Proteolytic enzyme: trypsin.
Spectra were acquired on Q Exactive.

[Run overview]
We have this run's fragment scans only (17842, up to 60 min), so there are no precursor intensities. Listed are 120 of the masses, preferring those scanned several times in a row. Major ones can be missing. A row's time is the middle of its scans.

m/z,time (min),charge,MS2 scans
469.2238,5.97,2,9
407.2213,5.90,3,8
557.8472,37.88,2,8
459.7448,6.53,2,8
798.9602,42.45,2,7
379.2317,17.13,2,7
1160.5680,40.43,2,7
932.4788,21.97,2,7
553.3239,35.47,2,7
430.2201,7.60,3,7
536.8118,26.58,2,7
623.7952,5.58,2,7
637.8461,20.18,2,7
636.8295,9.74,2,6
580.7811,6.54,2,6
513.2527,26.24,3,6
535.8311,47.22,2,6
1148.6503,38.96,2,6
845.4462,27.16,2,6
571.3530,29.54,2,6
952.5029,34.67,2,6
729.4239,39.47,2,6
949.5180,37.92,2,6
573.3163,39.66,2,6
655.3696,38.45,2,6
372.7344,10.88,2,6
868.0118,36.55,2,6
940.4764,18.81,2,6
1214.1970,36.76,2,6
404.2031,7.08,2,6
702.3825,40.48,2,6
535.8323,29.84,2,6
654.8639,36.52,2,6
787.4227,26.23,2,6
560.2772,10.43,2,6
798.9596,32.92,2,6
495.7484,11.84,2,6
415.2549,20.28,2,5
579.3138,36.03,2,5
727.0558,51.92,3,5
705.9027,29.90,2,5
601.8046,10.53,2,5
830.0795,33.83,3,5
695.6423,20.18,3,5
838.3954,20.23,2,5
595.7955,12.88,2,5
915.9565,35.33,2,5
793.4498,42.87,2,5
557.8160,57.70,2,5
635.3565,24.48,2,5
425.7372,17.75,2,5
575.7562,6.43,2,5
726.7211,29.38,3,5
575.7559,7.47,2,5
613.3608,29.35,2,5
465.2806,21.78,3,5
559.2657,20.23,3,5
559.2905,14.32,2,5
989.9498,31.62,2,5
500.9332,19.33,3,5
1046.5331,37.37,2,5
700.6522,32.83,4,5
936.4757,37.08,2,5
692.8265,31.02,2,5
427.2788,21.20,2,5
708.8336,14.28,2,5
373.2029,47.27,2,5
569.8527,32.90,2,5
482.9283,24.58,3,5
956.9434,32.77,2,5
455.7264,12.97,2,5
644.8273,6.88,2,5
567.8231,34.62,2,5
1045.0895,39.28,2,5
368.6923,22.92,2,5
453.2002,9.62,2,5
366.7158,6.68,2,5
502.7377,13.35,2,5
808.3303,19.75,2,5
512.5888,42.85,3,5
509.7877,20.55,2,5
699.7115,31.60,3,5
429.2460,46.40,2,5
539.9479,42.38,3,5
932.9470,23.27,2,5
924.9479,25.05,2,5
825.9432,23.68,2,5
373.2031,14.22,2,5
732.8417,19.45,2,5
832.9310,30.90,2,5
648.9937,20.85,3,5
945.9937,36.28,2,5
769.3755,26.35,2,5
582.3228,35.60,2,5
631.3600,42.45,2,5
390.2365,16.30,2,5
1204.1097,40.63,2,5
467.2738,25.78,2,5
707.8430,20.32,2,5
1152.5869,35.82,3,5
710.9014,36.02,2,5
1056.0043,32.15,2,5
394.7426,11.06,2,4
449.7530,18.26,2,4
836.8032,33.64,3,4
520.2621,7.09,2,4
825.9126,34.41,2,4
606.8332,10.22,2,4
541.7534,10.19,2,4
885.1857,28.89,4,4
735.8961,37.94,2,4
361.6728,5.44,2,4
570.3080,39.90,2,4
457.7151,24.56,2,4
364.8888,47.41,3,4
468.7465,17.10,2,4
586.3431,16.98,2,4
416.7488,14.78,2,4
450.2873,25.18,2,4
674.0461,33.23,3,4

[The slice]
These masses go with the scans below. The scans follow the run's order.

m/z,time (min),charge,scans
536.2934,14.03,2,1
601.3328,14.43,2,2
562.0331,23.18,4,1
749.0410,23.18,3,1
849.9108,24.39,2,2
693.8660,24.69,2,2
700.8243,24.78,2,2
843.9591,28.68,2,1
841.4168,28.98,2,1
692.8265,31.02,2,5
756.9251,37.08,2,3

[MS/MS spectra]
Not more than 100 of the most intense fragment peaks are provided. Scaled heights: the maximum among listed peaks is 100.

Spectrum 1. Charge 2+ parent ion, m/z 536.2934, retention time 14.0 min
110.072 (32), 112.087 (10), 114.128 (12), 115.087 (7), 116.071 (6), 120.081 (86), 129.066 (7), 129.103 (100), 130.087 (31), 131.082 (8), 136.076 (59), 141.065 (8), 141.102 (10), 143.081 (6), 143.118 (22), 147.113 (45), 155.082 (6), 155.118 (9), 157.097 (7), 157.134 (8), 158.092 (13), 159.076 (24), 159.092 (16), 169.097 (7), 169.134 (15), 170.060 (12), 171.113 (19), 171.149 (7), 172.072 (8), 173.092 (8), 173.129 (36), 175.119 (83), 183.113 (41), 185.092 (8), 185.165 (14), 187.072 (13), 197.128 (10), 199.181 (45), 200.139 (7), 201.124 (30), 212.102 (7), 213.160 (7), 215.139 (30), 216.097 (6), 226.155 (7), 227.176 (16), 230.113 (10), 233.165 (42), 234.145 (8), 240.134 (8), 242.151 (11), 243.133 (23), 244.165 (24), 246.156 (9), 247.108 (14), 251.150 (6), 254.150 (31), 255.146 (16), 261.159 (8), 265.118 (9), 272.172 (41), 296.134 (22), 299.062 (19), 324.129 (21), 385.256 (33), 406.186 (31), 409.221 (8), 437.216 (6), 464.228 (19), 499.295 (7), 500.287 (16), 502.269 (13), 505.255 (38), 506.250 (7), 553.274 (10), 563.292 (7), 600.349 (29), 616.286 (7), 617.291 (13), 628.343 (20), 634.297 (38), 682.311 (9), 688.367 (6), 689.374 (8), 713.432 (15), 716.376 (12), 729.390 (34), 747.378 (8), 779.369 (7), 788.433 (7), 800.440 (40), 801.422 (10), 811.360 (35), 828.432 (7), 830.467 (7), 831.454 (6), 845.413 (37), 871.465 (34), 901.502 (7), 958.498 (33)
Interpreted peaks: 112.087 = imm. R-NH3, 158.092 = y1-NH3, 173.129 = a2, 175.119 = y1, 183.113 = b2-H2O, 201.124 = b2, 212.102 = internal SAA-H2O, 230.113 = internal SAA, 244.165 = a3, 254.150 = b3-H2O, 255.146 = y2-NH3, 272.172 = y2, 385.256 = y3, 500.287 = y4, 628.343 = y5, 729.390 = y6, 871.465 = y8, 958.498 = y9
First choice: LSAATQDLPR
ID confidence: very high

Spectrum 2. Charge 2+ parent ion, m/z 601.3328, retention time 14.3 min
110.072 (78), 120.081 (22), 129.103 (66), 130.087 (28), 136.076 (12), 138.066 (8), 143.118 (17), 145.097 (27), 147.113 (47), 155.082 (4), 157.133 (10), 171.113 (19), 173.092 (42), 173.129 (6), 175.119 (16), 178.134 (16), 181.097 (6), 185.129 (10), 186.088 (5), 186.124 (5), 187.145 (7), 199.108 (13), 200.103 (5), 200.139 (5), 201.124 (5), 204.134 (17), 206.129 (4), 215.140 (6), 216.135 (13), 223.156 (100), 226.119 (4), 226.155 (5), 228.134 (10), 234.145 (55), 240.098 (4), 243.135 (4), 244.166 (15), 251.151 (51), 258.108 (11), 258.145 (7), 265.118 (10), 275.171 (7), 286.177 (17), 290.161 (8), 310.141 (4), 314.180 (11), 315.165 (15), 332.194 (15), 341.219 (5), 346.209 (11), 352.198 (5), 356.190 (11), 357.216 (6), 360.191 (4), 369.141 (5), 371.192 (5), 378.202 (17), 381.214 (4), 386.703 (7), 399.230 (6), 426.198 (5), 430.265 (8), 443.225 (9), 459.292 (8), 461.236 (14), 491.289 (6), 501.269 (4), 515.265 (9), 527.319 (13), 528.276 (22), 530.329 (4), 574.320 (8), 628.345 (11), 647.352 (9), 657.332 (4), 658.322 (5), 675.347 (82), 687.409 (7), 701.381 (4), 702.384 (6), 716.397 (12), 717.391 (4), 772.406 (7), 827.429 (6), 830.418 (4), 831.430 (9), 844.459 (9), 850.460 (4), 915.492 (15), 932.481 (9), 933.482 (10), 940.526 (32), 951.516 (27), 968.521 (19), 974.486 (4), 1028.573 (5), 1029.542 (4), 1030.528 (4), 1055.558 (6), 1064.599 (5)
Interpreted peaks: 120.081 = imm. F, 129.103 = y1-H2O, 130.087 = y1-NH3, 147.113 = y1, 216.135 = y2-H2O, 234.145 = y2, 381.214 = internal PPVS, 386.703 = b6++, 399.230 = b3, 430.265 = y4, 527.319 = y5, 528.276 = b4, 647.352 = a5, 657.332 = b5-H2O, 658.322 = b5-NH3, 675.347 = b5, 772.406 = b6, 932.481 = y8, 933.482 = y8 iso1, 940.526 = a8, 968.521 = b8, 1055.558 = b9
First choice: RLEEFPPVSK
ID confidence: very high

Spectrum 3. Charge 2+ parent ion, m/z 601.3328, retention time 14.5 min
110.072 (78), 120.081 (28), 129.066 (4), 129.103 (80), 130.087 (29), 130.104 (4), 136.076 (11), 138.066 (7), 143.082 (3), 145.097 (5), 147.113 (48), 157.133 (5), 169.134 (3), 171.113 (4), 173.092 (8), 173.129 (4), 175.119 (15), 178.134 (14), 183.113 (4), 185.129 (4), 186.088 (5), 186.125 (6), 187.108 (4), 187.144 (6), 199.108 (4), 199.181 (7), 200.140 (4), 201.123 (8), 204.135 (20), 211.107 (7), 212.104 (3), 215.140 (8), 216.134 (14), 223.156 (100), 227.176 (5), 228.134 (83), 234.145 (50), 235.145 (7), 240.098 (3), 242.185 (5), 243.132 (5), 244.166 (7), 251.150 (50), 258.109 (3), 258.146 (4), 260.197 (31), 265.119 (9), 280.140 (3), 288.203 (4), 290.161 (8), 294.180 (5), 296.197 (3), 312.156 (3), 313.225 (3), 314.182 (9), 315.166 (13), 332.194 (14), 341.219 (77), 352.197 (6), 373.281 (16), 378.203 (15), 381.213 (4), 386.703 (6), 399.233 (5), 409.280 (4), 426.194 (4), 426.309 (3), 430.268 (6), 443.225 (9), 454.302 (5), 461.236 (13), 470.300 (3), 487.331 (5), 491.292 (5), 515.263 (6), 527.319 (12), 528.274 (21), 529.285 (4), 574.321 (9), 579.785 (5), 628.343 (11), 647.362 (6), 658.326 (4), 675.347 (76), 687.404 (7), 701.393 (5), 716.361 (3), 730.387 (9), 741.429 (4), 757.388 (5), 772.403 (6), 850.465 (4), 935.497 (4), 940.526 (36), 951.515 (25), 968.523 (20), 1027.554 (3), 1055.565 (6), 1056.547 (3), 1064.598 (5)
The same precursor as scan 2 and at about the same time. Shared peaks include scan 2's b6, b6++, b8, b9, y1, y2, y4 and y5.
Interpreted peaks: 120.081 = imm. F, 129.103 = y1-H2O, 130.087 = y1-NH3, 130.104 = y1-H2O iso1, 147.113 = y1, 216.134 = y2-H2O, 234.145 = y2, 294.180 = internal PPV, 381.213 = internal PPVS, 386.703 = b6++, 399.233 = b3, 430.268 = y4, 527.319 = y5, 528.274 = b4, 658.326 = b5-NH3, 675.347 = b5, 772.403 = b6, 940.526 = a8, 968.523 = b8, 1027.554 = y9-H2O, 1055.565 = b9
First choice: RLEEFPPVSK
ID confidence: very high

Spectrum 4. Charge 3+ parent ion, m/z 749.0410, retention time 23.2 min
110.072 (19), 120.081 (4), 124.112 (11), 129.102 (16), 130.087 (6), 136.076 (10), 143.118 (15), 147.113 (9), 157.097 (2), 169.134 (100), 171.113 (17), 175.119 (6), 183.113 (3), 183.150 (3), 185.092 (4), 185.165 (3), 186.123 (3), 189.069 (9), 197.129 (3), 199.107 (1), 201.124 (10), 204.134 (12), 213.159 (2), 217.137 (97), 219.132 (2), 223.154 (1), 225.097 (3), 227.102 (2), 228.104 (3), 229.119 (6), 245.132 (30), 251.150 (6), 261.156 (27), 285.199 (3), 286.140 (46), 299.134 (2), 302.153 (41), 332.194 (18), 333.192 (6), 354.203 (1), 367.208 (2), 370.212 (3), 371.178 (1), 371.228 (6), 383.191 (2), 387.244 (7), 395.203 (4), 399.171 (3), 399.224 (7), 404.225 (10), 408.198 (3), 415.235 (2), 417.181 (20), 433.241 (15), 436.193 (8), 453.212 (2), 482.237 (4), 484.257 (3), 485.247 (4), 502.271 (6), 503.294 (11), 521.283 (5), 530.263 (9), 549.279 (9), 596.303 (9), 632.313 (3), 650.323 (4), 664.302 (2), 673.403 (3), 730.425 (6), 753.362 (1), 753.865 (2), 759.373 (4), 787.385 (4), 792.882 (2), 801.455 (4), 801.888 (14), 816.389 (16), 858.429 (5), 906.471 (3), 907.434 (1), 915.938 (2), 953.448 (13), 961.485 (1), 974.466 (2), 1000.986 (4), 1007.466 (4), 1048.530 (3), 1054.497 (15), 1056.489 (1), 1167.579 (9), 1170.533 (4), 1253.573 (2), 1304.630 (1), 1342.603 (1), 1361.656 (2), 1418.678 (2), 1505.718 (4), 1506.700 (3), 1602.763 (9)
Interpreted peaks: 110.072 = imm. H, 129.102 = y1-H2O, 130.087 = y1-NH3, 136.076 = imm. Y, 143.118 = internal GL-CO, 147.113 = y1, 157.097 = internal PS-CO, 171.113 = internal GL, 185.092 = internal PS, 186.123 = y2-H2O, 189.069 = internal MG, 201.124 = internal LD-CO, 204.134 = y2, 217.137 = a2, 223.154 = internal HL-CO, 229.119 = internal LD, 245.132 = b2, 251.150 = internal HL, 261.156 = y3, 286.140 = internal GLD, 299.134 = internal PSGG, 302.153 = b3, 332.194 = y4, 371.178 = y7-H2O++, 387.244 = a4, 399.224 = internal GLDL, 415.235 = b4, 417.181 = internal MGLD, 433.241 = y5, 436.193 = internal PSGGH, 502.271 = a5, 530.263 = b5, 549.279 = internal PSGGHL, 596.303 = y6, 753.362 = y15++, 753.865 = y15++ iso1, 759.373 = y7, 792.882 = y16-H2O++, 801.888 = y16++, 816.389 = y8, 858.429 = y17++, 907.434 = y18-NH3++, 915.938 = y18++, 953.448 = y9, 1000.986 = y20++, 1054.497 = y10, 1167.579 = y11, 1304.630 = y12, 1361.656 = y13, 1418.678 = y14, 1505.718 = y15, 1602.763 = y16
First choice: IMGLDLPSGGHLTHGYYTAGGK
ID confidence: very high

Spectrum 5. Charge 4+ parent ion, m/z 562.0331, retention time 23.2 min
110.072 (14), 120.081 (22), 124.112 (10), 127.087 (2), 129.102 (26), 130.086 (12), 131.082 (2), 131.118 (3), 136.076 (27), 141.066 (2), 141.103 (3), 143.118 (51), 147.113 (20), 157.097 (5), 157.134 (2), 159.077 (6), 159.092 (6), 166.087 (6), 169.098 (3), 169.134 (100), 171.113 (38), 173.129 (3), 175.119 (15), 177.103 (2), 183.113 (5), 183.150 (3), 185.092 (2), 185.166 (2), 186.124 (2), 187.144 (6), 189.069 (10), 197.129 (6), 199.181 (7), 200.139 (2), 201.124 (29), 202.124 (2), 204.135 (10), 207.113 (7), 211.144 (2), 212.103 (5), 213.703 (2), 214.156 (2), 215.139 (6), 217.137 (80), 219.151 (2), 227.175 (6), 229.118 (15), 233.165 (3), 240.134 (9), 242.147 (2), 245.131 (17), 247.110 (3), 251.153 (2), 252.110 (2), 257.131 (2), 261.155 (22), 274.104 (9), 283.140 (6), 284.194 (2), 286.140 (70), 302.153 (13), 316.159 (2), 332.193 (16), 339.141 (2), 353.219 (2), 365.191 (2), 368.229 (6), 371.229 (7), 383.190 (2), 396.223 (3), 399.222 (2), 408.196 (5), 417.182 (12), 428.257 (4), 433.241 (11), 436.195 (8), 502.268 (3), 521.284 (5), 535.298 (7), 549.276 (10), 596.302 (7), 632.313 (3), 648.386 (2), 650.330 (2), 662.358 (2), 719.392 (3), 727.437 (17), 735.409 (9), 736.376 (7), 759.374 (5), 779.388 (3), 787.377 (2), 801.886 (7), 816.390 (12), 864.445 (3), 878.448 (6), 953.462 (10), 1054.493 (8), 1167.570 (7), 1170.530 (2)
The same neutral mass as scan 4, in a different charge state and at about the same time. Recurring here: scan 4's y5, y6, y7, y8, y9, y10, y11 and y16++.
Interpreted peaks: 110.072 = imm. H, 129.102 = y1-H2O, 130.086 = y1-NH3, 131.082 = y3++, 136.076 = imm. Y, 147.113 = y1, 186.124 = y2-H2O, 204.135 = y2, 217.137 = a2, 245.131 = b2, 252.110 = internal GGH, 261.155 = y3, 286.140 = internal GLD, 302.153 = b3, 332.193 = y4, 339.141 = internal SGGH, 365.191 = internal GGHL, 399.222 = internal GLDL, 417.182 = internal MGLD, 433.241 = y5, 436.195 = internal PSGGH, 549.276 = internal PSGGHL, 596.302 = y6, 759.374 = y7, 801.886 = y16++, 816.390 = y8, 953.462 = y9, 1054.493 = y10, 1167.570 = y11
First choice: IMGLDLPSGGHLTHGYYTAGGK
ID confidence: very high

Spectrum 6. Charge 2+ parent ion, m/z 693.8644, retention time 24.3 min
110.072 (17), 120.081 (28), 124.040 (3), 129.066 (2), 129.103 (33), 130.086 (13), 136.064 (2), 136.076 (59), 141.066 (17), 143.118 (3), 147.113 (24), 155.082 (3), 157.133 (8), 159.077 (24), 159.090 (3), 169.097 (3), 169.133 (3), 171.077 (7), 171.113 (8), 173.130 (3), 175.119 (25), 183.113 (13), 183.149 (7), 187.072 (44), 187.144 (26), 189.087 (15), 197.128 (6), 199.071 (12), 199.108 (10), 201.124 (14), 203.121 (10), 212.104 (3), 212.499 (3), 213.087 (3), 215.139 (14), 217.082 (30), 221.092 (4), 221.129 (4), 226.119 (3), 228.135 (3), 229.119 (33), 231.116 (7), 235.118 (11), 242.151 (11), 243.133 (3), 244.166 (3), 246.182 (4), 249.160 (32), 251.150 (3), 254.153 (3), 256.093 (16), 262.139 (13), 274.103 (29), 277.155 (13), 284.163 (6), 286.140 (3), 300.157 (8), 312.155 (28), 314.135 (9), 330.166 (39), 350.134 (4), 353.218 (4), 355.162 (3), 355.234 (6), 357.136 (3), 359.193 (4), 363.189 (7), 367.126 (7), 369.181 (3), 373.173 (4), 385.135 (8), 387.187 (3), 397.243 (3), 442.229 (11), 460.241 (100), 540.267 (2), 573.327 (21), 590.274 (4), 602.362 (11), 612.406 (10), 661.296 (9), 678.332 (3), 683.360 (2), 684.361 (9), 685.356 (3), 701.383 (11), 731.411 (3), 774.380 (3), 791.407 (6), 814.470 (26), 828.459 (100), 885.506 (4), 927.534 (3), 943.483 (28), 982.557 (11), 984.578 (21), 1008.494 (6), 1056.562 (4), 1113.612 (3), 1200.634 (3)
Interpreted peaks: 129.103 = y1-H2O, 130.086 = y1-NH3, 147.113 = y1, 159.077 = a2, 187.072 = b2, 256.093 = b3-H2O, 262.139 = y2, 274.103 = b3, 300.157 = internal EGL, 314.135 = internal PTD, 355.234 = internal LLQ, 363.189 = y3, 385.135 = b4-H2O, 387.187 = internal SEGL, 442.229 = y4-H2O, 460.241 = y4, 573.327 = y5, 683.360 = y6-H2O, 684.361 = y6-NH3, 685.356 = p-NH3++, 701.383 = y6, 814.470 = y7, 927.534 = y8, 984.578 = y9, 1113.612 = y10, 1200.634 = y11
First choice: GESEGLLQLPTDK
ID confidence: high

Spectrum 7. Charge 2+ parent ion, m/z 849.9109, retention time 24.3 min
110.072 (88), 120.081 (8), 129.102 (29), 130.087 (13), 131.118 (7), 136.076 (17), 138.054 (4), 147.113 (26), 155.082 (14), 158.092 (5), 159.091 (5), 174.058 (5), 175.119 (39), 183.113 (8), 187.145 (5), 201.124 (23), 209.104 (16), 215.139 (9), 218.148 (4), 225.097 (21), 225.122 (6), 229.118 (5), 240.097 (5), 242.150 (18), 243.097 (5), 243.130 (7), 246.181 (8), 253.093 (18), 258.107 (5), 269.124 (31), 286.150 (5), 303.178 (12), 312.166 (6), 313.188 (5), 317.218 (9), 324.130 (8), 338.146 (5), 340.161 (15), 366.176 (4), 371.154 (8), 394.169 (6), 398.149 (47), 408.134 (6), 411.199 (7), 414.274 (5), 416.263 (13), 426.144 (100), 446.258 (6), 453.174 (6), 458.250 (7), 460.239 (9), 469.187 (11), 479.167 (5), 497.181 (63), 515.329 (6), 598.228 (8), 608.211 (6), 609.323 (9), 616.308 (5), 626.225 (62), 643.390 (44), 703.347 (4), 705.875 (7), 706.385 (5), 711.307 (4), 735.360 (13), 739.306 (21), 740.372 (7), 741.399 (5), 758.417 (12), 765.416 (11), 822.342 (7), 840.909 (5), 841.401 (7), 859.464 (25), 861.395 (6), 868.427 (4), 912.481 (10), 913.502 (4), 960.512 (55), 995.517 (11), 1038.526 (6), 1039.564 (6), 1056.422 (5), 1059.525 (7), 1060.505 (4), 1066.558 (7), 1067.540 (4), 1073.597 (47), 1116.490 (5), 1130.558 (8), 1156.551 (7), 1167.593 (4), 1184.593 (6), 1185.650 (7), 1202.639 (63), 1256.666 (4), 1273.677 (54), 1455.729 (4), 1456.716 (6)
Interpreted peaks: 120.081 = imm. F, 129.102 = y1-H2O, 130.087 = y1-NH3, 136.076 = imm. Y, 147.113 = y1, 201.124 = a2, 229.118 = b2, 246.181 = y2, 317.218 = y3, 446.258 = y4, 609.323 = y5, 735.360 = y14++, 765.416 = y7, 840.909 = p-NH3++, 912.481 = y8, 995.517 = y9-CH4SO, 1059.525 = y9, 1066.558 = y10-CH4SO, 1130.558 = y10
First choice: EVPGNAAM(+15.99)FGVYEAVK with an M+1 precursor
ID confidence: moderate
Next best: EVPGN(+0.98)AAM(+15.99)FGVYEAVK [very low]
The extra dalton could be deamidation or an isotope peak.

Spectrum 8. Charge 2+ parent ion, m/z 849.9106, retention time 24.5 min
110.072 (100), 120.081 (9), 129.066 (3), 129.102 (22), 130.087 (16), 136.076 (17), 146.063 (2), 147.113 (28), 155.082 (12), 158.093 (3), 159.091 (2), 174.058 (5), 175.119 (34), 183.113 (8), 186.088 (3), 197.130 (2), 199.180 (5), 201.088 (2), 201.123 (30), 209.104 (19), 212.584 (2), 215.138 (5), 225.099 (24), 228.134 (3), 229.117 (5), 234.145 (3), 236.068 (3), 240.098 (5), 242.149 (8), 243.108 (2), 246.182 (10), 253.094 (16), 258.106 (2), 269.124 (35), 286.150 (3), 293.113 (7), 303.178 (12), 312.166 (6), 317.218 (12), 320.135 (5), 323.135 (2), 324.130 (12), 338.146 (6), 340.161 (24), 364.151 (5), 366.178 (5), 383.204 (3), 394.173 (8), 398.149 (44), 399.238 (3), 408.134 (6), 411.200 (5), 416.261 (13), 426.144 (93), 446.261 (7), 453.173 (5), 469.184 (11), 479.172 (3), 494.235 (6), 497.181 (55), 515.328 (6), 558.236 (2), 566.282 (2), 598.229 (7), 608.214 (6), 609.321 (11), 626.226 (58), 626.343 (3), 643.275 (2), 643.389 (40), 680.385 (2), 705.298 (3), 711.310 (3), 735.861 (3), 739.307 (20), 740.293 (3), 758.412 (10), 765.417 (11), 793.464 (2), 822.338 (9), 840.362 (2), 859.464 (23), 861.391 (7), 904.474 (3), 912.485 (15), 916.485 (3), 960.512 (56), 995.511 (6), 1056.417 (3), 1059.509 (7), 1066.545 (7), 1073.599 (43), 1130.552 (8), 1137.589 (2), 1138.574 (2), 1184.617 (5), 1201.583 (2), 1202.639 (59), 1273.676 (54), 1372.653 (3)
Interpreted peaks: 120.081 = imm. F, 129.102 = y1-H2O, 130.087 = y1-NH3, 136.076 = imm. Y, 147.113 = y1, 201.123 = a2, 229.117 = b2, 246.182 = y2, 317.218 = y3, 446.261 = y4, 609.321 = y5, 765.417 = y7, 912.485 = y8, 995.511 = y9-CH4SO, 1059.509 = y9, 1130.552 = y10, 1137.589 = y11-CH4SO, 1201.583 = y11, 1372.653 = y13
First choice: EVPGNAAM(+15.99)FGVYEAVK with an M+1 precursor
ID confidence: low
Next best: EVPGN(+0.98)AAM(+15.99)FGVYEAVK [low]
The extra dalton could be deamidation or an isotope peak.

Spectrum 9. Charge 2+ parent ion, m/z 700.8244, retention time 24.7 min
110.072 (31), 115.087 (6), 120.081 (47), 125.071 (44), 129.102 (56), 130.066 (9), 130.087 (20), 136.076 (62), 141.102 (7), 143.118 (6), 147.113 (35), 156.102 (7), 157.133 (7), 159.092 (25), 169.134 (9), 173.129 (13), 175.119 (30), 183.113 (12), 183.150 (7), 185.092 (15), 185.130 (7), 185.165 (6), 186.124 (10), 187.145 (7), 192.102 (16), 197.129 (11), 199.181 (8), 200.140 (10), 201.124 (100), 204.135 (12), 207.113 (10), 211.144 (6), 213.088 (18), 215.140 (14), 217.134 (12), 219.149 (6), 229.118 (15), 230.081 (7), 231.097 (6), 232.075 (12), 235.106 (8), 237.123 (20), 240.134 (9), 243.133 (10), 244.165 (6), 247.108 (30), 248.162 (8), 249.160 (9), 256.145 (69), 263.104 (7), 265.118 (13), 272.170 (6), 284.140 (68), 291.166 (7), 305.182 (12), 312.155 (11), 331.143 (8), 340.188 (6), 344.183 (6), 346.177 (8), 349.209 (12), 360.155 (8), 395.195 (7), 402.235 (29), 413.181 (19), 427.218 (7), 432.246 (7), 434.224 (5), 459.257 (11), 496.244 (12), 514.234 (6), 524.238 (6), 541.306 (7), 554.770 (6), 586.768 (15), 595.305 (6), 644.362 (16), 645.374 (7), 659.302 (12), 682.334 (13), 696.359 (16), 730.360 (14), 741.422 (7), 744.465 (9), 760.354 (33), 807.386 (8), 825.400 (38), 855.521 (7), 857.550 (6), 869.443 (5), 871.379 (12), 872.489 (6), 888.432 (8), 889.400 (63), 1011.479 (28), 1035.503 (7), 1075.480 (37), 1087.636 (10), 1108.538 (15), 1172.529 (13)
Interpreted peaks: 129.102 = y1-H2O, 130.087 = y1-NH3, 136.076 = imm. Y, 147.113 = y1, 159.092 = imm. W, 201.124 = a2, 229.118 = b2, 248.162 = y2, 349.209 = y3, 413.181 = internal PWE, 432.246 = y4-CH4SO, 496.244 = y4, 554.770 = y9-CH4SO++, 586.768 = y9++, 595.305 = y5-CH4SO, 659.302 = y5, 696.359 = y6-CH4SO, 760.354 = y6, 825.400 = y7-CH4SO, 871.379 = y7-H2O, 889.400 = y7, 1011.479 = y8-CH4SO, 1075.480 = y8, 1108.538 = y9-CH4SO, 1172.529 = y9
First choice: DIPWETYM(+15.99)TTK
ID confidence: very high

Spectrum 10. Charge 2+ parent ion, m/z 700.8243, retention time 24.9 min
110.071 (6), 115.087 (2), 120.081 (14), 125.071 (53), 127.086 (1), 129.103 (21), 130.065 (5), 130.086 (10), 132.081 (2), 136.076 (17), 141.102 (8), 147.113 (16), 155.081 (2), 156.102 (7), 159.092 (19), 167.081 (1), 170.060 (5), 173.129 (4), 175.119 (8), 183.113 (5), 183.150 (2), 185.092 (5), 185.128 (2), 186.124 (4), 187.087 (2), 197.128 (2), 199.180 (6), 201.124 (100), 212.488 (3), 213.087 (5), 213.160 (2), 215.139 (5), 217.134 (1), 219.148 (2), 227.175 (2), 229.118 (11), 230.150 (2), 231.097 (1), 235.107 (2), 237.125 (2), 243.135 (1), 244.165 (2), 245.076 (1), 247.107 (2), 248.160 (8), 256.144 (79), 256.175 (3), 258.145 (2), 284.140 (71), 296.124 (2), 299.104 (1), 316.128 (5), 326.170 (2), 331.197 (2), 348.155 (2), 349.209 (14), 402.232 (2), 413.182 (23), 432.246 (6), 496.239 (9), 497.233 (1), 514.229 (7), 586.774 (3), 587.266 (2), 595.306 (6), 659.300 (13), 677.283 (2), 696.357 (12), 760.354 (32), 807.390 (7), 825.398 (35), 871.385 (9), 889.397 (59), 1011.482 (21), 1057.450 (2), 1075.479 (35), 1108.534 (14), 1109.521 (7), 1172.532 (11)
The same precursor as scan 9 and at about the same time. Shared peaks include scan 9's y3, y4, y5, y6, y7, y8, y9 and y9++.
Interpreted peaks: 129.103 = y1-H2O, 130.086 = y1-NH3, 136.076 = imm. Y, 147.113 = y1, 159.092 = imm. W, 201.124 = a2, 213.087 = internal ET-H2O, 229.118 = b2, 230.150 = y2-H2O, 231.097 = internal ET, 248.160 = y2, 256.144 = internal PW-CO, 284.140 = internal PW, 316.128 = internal WE, 326.170 = b3, 331.197 = y3-H2O, 349.209 = y3, 413.182 = internal PWE, 432.246 = y4-CH4SO, 496.239 = y4, 514.229 = internal PWET, 586.774 = y9++, 595.306 = y5-CH4SO, 659.300 = y5, 696.357 = y6-CH4SO, 760.354 = y6, 825.398 = y7-CH4SO, 871.385 = y7-H2O, 889.397 = y7, 1011.482 = y8-CH4SO, 1057.450 = y8-H2O, 1075.479 = y8, 1108.534 = y9-CH4SO, 1172.532 = y9
First choice: DIPWETYM(+15.99)TTK
ID confidence: very high

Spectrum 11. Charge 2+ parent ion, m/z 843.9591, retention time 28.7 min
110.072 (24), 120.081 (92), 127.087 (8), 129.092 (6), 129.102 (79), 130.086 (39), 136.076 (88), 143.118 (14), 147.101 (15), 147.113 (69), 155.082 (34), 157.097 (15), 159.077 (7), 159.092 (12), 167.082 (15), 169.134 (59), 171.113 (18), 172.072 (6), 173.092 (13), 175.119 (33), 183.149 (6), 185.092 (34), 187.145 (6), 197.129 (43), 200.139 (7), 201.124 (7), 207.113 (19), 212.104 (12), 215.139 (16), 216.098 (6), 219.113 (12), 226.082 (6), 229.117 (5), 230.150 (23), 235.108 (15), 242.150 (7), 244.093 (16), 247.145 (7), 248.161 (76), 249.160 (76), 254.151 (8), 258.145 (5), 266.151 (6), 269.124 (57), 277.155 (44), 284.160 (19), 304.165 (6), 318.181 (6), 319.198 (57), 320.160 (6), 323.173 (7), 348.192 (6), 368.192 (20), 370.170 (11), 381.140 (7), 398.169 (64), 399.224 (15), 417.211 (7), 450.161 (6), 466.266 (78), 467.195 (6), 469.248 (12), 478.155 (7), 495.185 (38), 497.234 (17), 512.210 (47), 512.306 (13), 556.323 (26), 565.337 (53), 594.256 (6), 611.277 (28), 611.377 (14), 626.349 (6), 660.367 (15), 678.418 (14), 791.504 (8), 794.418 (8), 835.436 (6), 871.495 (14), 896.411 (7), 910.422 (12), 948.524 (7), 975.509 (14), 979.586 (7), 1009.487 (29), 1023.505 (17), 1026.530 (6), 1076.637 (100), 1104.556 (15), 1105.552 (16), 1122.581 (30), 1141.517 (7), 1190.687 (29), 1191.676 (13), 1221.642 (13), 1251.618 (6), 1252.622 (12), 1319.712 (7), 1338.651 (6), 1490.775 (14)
Interpreted peaks: 120.081 = imm. F, 127.087 = internal PG-CO, 129.102 = y1-H2O, 130.086 = y1-NH3, 147.113 = y1, 155.082 = internal PG, 157.097 = internal PS-CO, 167.082 = internal PS-H2O, 169.134 = a2, 172.072 = internal GN, 173.092 = internal AT, 185.092 = internal PS, 187.145 = internal TL-CO, 197.129 = b2, 212.104 = internal NP, 215.139 = internal TL, 216.098 = internal NE-CO, 219.113 = internal FA, 226.082 = internal NE-H2O, 230.150 = y2-H2O, 244.093 = internal NE, 247.145 = internal VF, 248.161 = y2, 254.151 = b3, 269.124 = internal PGN, 318.181 = internal VFA, 319.198 = y3, 320.160 = internal FAT, 368.192 = b4, 398.169 = internal PGNE, 399.224 = internal PSTL, 466.266 = y4, 497.234 = b5, 512.210 = internal PGNEN, 512.306 = internal PSTLI, 565.337 = y5, 594.256 = b6-NH3, 611.277 = b6, 611.377 = internal PSTLIV, 660.367 = y12++, 678.418 = y6, 791.504 = y7, 794.418 = y15++, 835.436 = p-NH3++, 896.411 = b9, 979.586 = y9, 1009.487 = b10, 1076.637 = y10, 1104.556 = b11-H2O, 1105.552 = b11-NH3, 1122.581 = b11, 1190.687 = y11, 1221.642 = b12, 1319.712 = y12, 1490.775 = y14
First choice: VPGNENPSTLIVFATK
ID confidence: very high

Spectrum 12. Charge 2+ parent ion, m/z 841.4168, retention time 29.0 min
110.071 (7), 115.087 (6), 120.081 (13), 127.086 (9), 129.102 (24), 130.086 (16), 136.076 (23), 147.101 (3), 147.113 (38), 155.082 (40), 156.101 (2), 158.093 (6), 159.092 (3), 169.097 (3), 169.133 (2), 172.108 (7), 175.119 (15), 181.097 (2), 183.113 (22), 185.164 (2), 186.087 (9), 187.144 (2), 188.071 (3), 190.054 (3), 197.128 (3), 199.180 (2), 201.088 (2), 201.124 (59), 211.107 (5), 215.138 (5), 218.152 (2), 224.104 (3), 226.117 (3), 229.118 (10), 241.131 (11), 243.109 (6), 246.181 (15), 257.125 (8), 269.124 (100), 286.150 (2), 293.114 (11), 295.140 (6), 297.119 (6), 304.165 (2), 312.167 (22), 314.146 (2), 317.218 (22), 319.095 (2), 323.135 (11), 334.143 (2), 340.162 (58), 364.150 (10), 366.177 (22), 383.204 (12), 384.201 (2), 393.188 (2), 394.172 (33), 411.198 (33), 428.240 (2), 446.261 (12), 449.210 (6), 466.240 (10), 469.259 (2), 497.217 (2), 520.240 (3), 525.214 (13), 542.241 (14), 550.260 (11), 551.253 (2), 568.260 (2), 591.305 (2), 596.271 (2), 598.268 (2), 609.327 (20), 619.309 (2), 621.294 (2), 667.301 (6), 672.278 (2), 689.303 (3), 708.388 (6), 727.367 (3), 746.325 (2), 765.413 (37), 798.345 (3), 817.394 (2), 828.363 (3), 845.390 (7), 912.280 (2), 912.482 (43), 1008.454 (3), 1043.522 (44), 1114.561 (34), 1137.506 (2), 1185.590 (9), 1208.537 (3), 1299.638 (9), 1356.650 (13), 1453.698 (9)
Interpreted peaks: 120.081 = imm. F, 127.086 = internal PG-CO, 129.102 = y1-H2O, 130.086 = y1-NH3, 136.076 = imm. Y, 147.113 = y1, 155.082 = internal PG, 158.093 = internal NA-CO, 169.133 = internal VP-CO, 186.087 = internal NA, 197.128 = internal VP, 201.088 = internal EA, 201.124 = a2, 211.107 = b2-H2O, 229.118 = b2, 243.109 = internal GNA, 246.181 = y2, 257.125 = internal NAA, 269.124 = internal PGN, 293.114 = internal YE, 304.165 = internal FGV, 314.146 = internal GNAA, 317.218 = y3, 340.162 = internal PGNA, 364.150 = internal YEA, 411.198 = internal PGNAA, 446.261 = y4, 542.241 = internal PGNAAM, 550.260 = b6-H2O, 609.327 = y5, 621.294 = b7-H2O, 708.388 = y6, 727.367 = y14++, 765.413 = y7, 912.482 = y8, 1043.522 = y9, 1114.561 = y10, 1185.590 = y11, 1299.638 = y12, 1356.650 = y13, 1453.698 = y14
First choice: EVPGNAAMFGVYEAVK
ID confidence: very high

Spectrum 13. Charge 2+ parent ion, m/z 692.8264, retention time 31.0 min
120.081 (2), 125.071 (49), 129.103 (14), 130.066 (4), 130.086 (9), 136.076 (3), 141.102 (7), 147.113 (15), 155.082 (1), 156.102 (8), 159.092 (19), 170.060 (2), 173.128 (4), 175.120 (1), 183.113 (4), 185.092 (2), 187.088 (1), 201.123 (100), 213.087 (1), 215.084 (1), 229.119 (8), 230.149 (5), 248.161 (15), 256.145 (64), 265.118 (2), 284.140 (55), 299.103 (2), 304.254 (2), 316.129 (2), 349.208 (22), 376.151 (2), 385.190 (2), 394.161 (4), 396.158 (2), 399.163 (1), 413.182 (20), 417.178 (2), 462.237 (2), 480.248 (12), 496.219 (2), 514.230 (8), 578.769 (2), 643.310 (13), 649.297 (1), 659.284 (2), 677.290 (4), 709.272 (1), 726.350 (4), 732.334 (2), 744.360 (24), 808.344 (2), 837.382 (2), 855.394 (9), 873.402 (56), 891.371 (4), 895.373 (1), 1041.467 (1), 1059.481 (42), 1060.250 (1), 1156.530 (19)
Compared with scan 10, this peptide measures about 16.00 Da lighter. Recurring here: that scan's b2, y1, y2 and y3. Moved by the same mass: that scan's y4 to 480.248, y5 to 643.310, y6 to 744.360, y7 to 873.402, y8 to 1059.481.
Interpreted peaks: 129.103 = y1-H2O, 130.086 = y1-NH3, 136.076 = imm. Y, 147.113 = y1, 159.092 = imm. W, 201.123 = a2, 229.119 = b2, 230.149 = y2-H2O, 248.161 = y2, 256.145 = internal PW-CO, 265.118 = internal TY, 284.140 = internal PW, 316.129 = internal WE, 349.208 = y3, 376.151 = internal ETY-H2O, 394.161 = internal ETY, 396.158 = internal TYM, 399.163 = internal WET-H2O, 413.182 = internal PWE, 417.178 = internal WET, 462.237 = y4-H2O, 480.248 = y4, 514.230 = internal PWET, 578.769 = y9++, 643.310 = y5, 677.290 = internal PWETY, 726.350 = y6-H2O, 744.360 = y6, 855.394 = y7-H2O, 873.402 = y7, 1041.467 = y8-H2O, 1059.481 = y8, 1156.530 = y9
First choice: DIPWETYMTTK
ID confidence: very high

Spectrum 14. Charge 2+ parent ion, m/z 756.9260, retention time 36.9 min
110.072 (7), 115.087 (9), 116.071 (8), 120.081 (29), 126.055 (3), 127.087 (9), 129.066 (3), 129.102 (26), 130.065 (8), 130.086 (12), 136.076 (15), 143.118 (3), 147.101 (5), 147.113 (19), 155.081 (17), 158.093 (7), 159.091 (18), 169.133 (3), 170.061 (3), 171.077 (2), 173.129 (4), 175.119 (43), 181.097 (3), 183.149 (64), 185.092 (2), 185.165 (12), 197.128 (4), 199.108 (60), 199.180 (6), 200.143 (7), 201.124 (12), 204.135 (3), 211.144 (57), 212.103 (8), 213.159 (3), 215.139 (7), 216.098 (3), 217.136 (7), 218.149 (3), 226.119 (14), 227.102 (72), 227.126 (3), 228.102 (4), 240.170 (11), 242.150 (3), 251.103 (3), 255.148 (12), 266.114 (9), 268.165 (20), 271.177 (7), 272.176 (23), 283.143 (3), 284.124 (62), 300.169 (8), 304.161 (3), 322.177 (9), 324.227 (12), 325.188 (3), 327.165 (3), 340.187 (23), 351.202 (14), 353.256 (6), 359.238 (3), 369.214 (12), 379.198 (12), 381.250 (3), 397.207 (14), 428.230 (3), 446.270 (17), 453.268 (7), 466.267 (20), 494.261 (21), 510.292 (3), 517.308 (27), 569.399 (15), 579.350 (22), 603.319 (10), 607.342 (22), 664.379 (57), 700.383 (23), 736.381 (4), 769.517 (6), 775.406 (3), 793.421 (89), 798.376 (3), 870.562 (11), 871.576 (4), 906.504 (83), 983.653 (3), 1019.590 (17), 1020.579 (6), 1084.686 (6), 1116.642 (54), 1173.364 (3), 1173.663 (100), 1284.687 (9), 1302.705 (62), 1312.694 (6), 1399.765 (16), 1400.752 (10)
Interpreted peaks: 120.081 = imm. F, 127.087 = internal GP-CO, 155.081 = internal GP, 158.093 = y1-NH3, 175.119 = y1, 183.149 = a2, 199.108 = internal PE-CO, 211.144 = b2, 227.102 = internal PE, 266.114 = internal PEG-H2O, 268.165 = internal GPI, 271.177 = y2-NH3, 284.124 = internal PEG, 322.177 = b3-H2O, 324.227 = internal PIL, 340.187 = b3, 359.238 = y3, 369.214 = a4, 379.198 = b4-H2O, 381.250 = internal GPIL, 397.207 = b4, 446.270 = y4, 453.268 = internal PILE, 466.267 = a5, 494.261 = b5, 517.308 = y5, 579.350 = a6, 607.342 = b6, 664.379 = y6, 700.383 = y13++, 775.406 = y7-H2O, 793.421 = y7, 906.504 = y8, 1019.590 = y9, 1116.642 = y10, 1173.663 = y11, 1284.687 = y12-H2O, 1302.705 = y12, 1399.765 = y13
First choice: IPEGPILEFASALR
ID confidence: very high

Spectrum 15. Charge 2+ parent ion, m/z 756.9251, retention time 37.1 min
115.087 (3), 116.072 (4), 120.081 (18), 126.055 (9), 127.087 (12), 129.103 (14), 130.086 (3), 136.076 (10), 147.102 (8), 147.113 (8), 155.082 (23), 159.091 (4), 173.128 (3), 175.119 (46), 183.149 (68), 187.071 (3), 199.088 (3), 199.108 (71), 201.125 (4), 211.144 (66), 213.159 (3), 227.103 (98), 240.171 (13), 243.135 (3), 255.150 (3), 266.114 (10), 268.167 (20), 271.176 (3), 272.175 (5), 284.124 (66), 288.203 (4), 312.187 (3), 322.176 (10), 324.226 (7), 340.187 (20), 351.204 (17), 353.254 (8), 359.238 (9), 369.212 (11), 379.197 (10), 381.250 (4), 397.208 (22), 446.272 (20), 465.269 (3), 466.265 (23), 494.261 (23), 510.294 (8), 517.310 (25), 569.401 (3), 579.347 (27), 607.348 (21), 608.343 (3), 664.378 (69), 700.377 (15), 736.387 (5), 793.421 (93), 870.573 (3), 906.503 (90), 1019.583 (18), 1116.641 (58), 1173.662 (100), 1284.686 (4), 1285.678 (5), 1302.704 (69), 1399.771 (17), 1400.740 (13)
The same precursor as scan 14 and at about the same time. Shared peaks include that scan's y6, y7, y8, y9, y10, y11, y12 and y13++.
Interpreted peaks: 120.081 = imm. F, 127.087 = internal GP-CO, 155.082 = internal GP, 175.119 = y1, 183.149 = a2, 187.071 = internal EG, 199.108 = internal PE-CO, 211.144 = b2, 227.103 = internal PE, 243.135 = internal LE, 266.114 = internal PEG-H2O, 268.167 = internal GPI, 271.176 = y2-NH3, 284.124 = internal PEG, 288.203 = y2, 322.176 = b3-H2O, 324.226 = internal PIL, 340.187 = b3, 359.238 = y3, 369.212 = a4, 379.197 = b4-H2O, 381.250 = internal GPIL, 397.208 = b4, 446.272 = y4, 466.265 = a5, 494.261 = b5, 510.294 = y9++, 517.310 = y5, 579.347 = a6, 607.348 = b6, 664.378 = y6, 700.377 = y13++, 793.421 = y7, 906.503 = y8, 1019.583 = y9, 1116.641 = y10, 1173.662 = y11, 1284.686 = y12-H2O, 1285.678 = y12-NH3, 1302.704 = y12
First choice: IPEGPILEFASALR
ID confidence: very high

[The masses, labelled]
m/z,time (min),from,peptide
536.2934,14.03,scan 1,LSAATQDLPR
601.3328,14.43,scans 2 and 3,RLEEFPPVSK
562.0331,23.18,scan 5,IMGLDLPSGGHLTHGYYTAGGK
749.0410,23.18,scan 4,IMGLDLPSGGHLTHGYYTAGGK
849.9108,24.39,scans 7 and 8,EVPGNAAM(+15.99)FGVYEAVK with an M+1 precursor (uncertain)
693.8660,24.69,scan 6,GESEGLLQLPTDK
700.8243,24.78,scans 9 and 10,DIPWETYM(+15.99)TTK
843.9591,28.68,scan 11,VPGNENPSTLIVFATK
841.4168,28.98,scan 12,EVPGNAAMFGVYEAVK
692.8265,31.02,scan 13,DIPWETYMTTK
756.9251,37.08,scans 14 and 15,IPEGPILEFASALR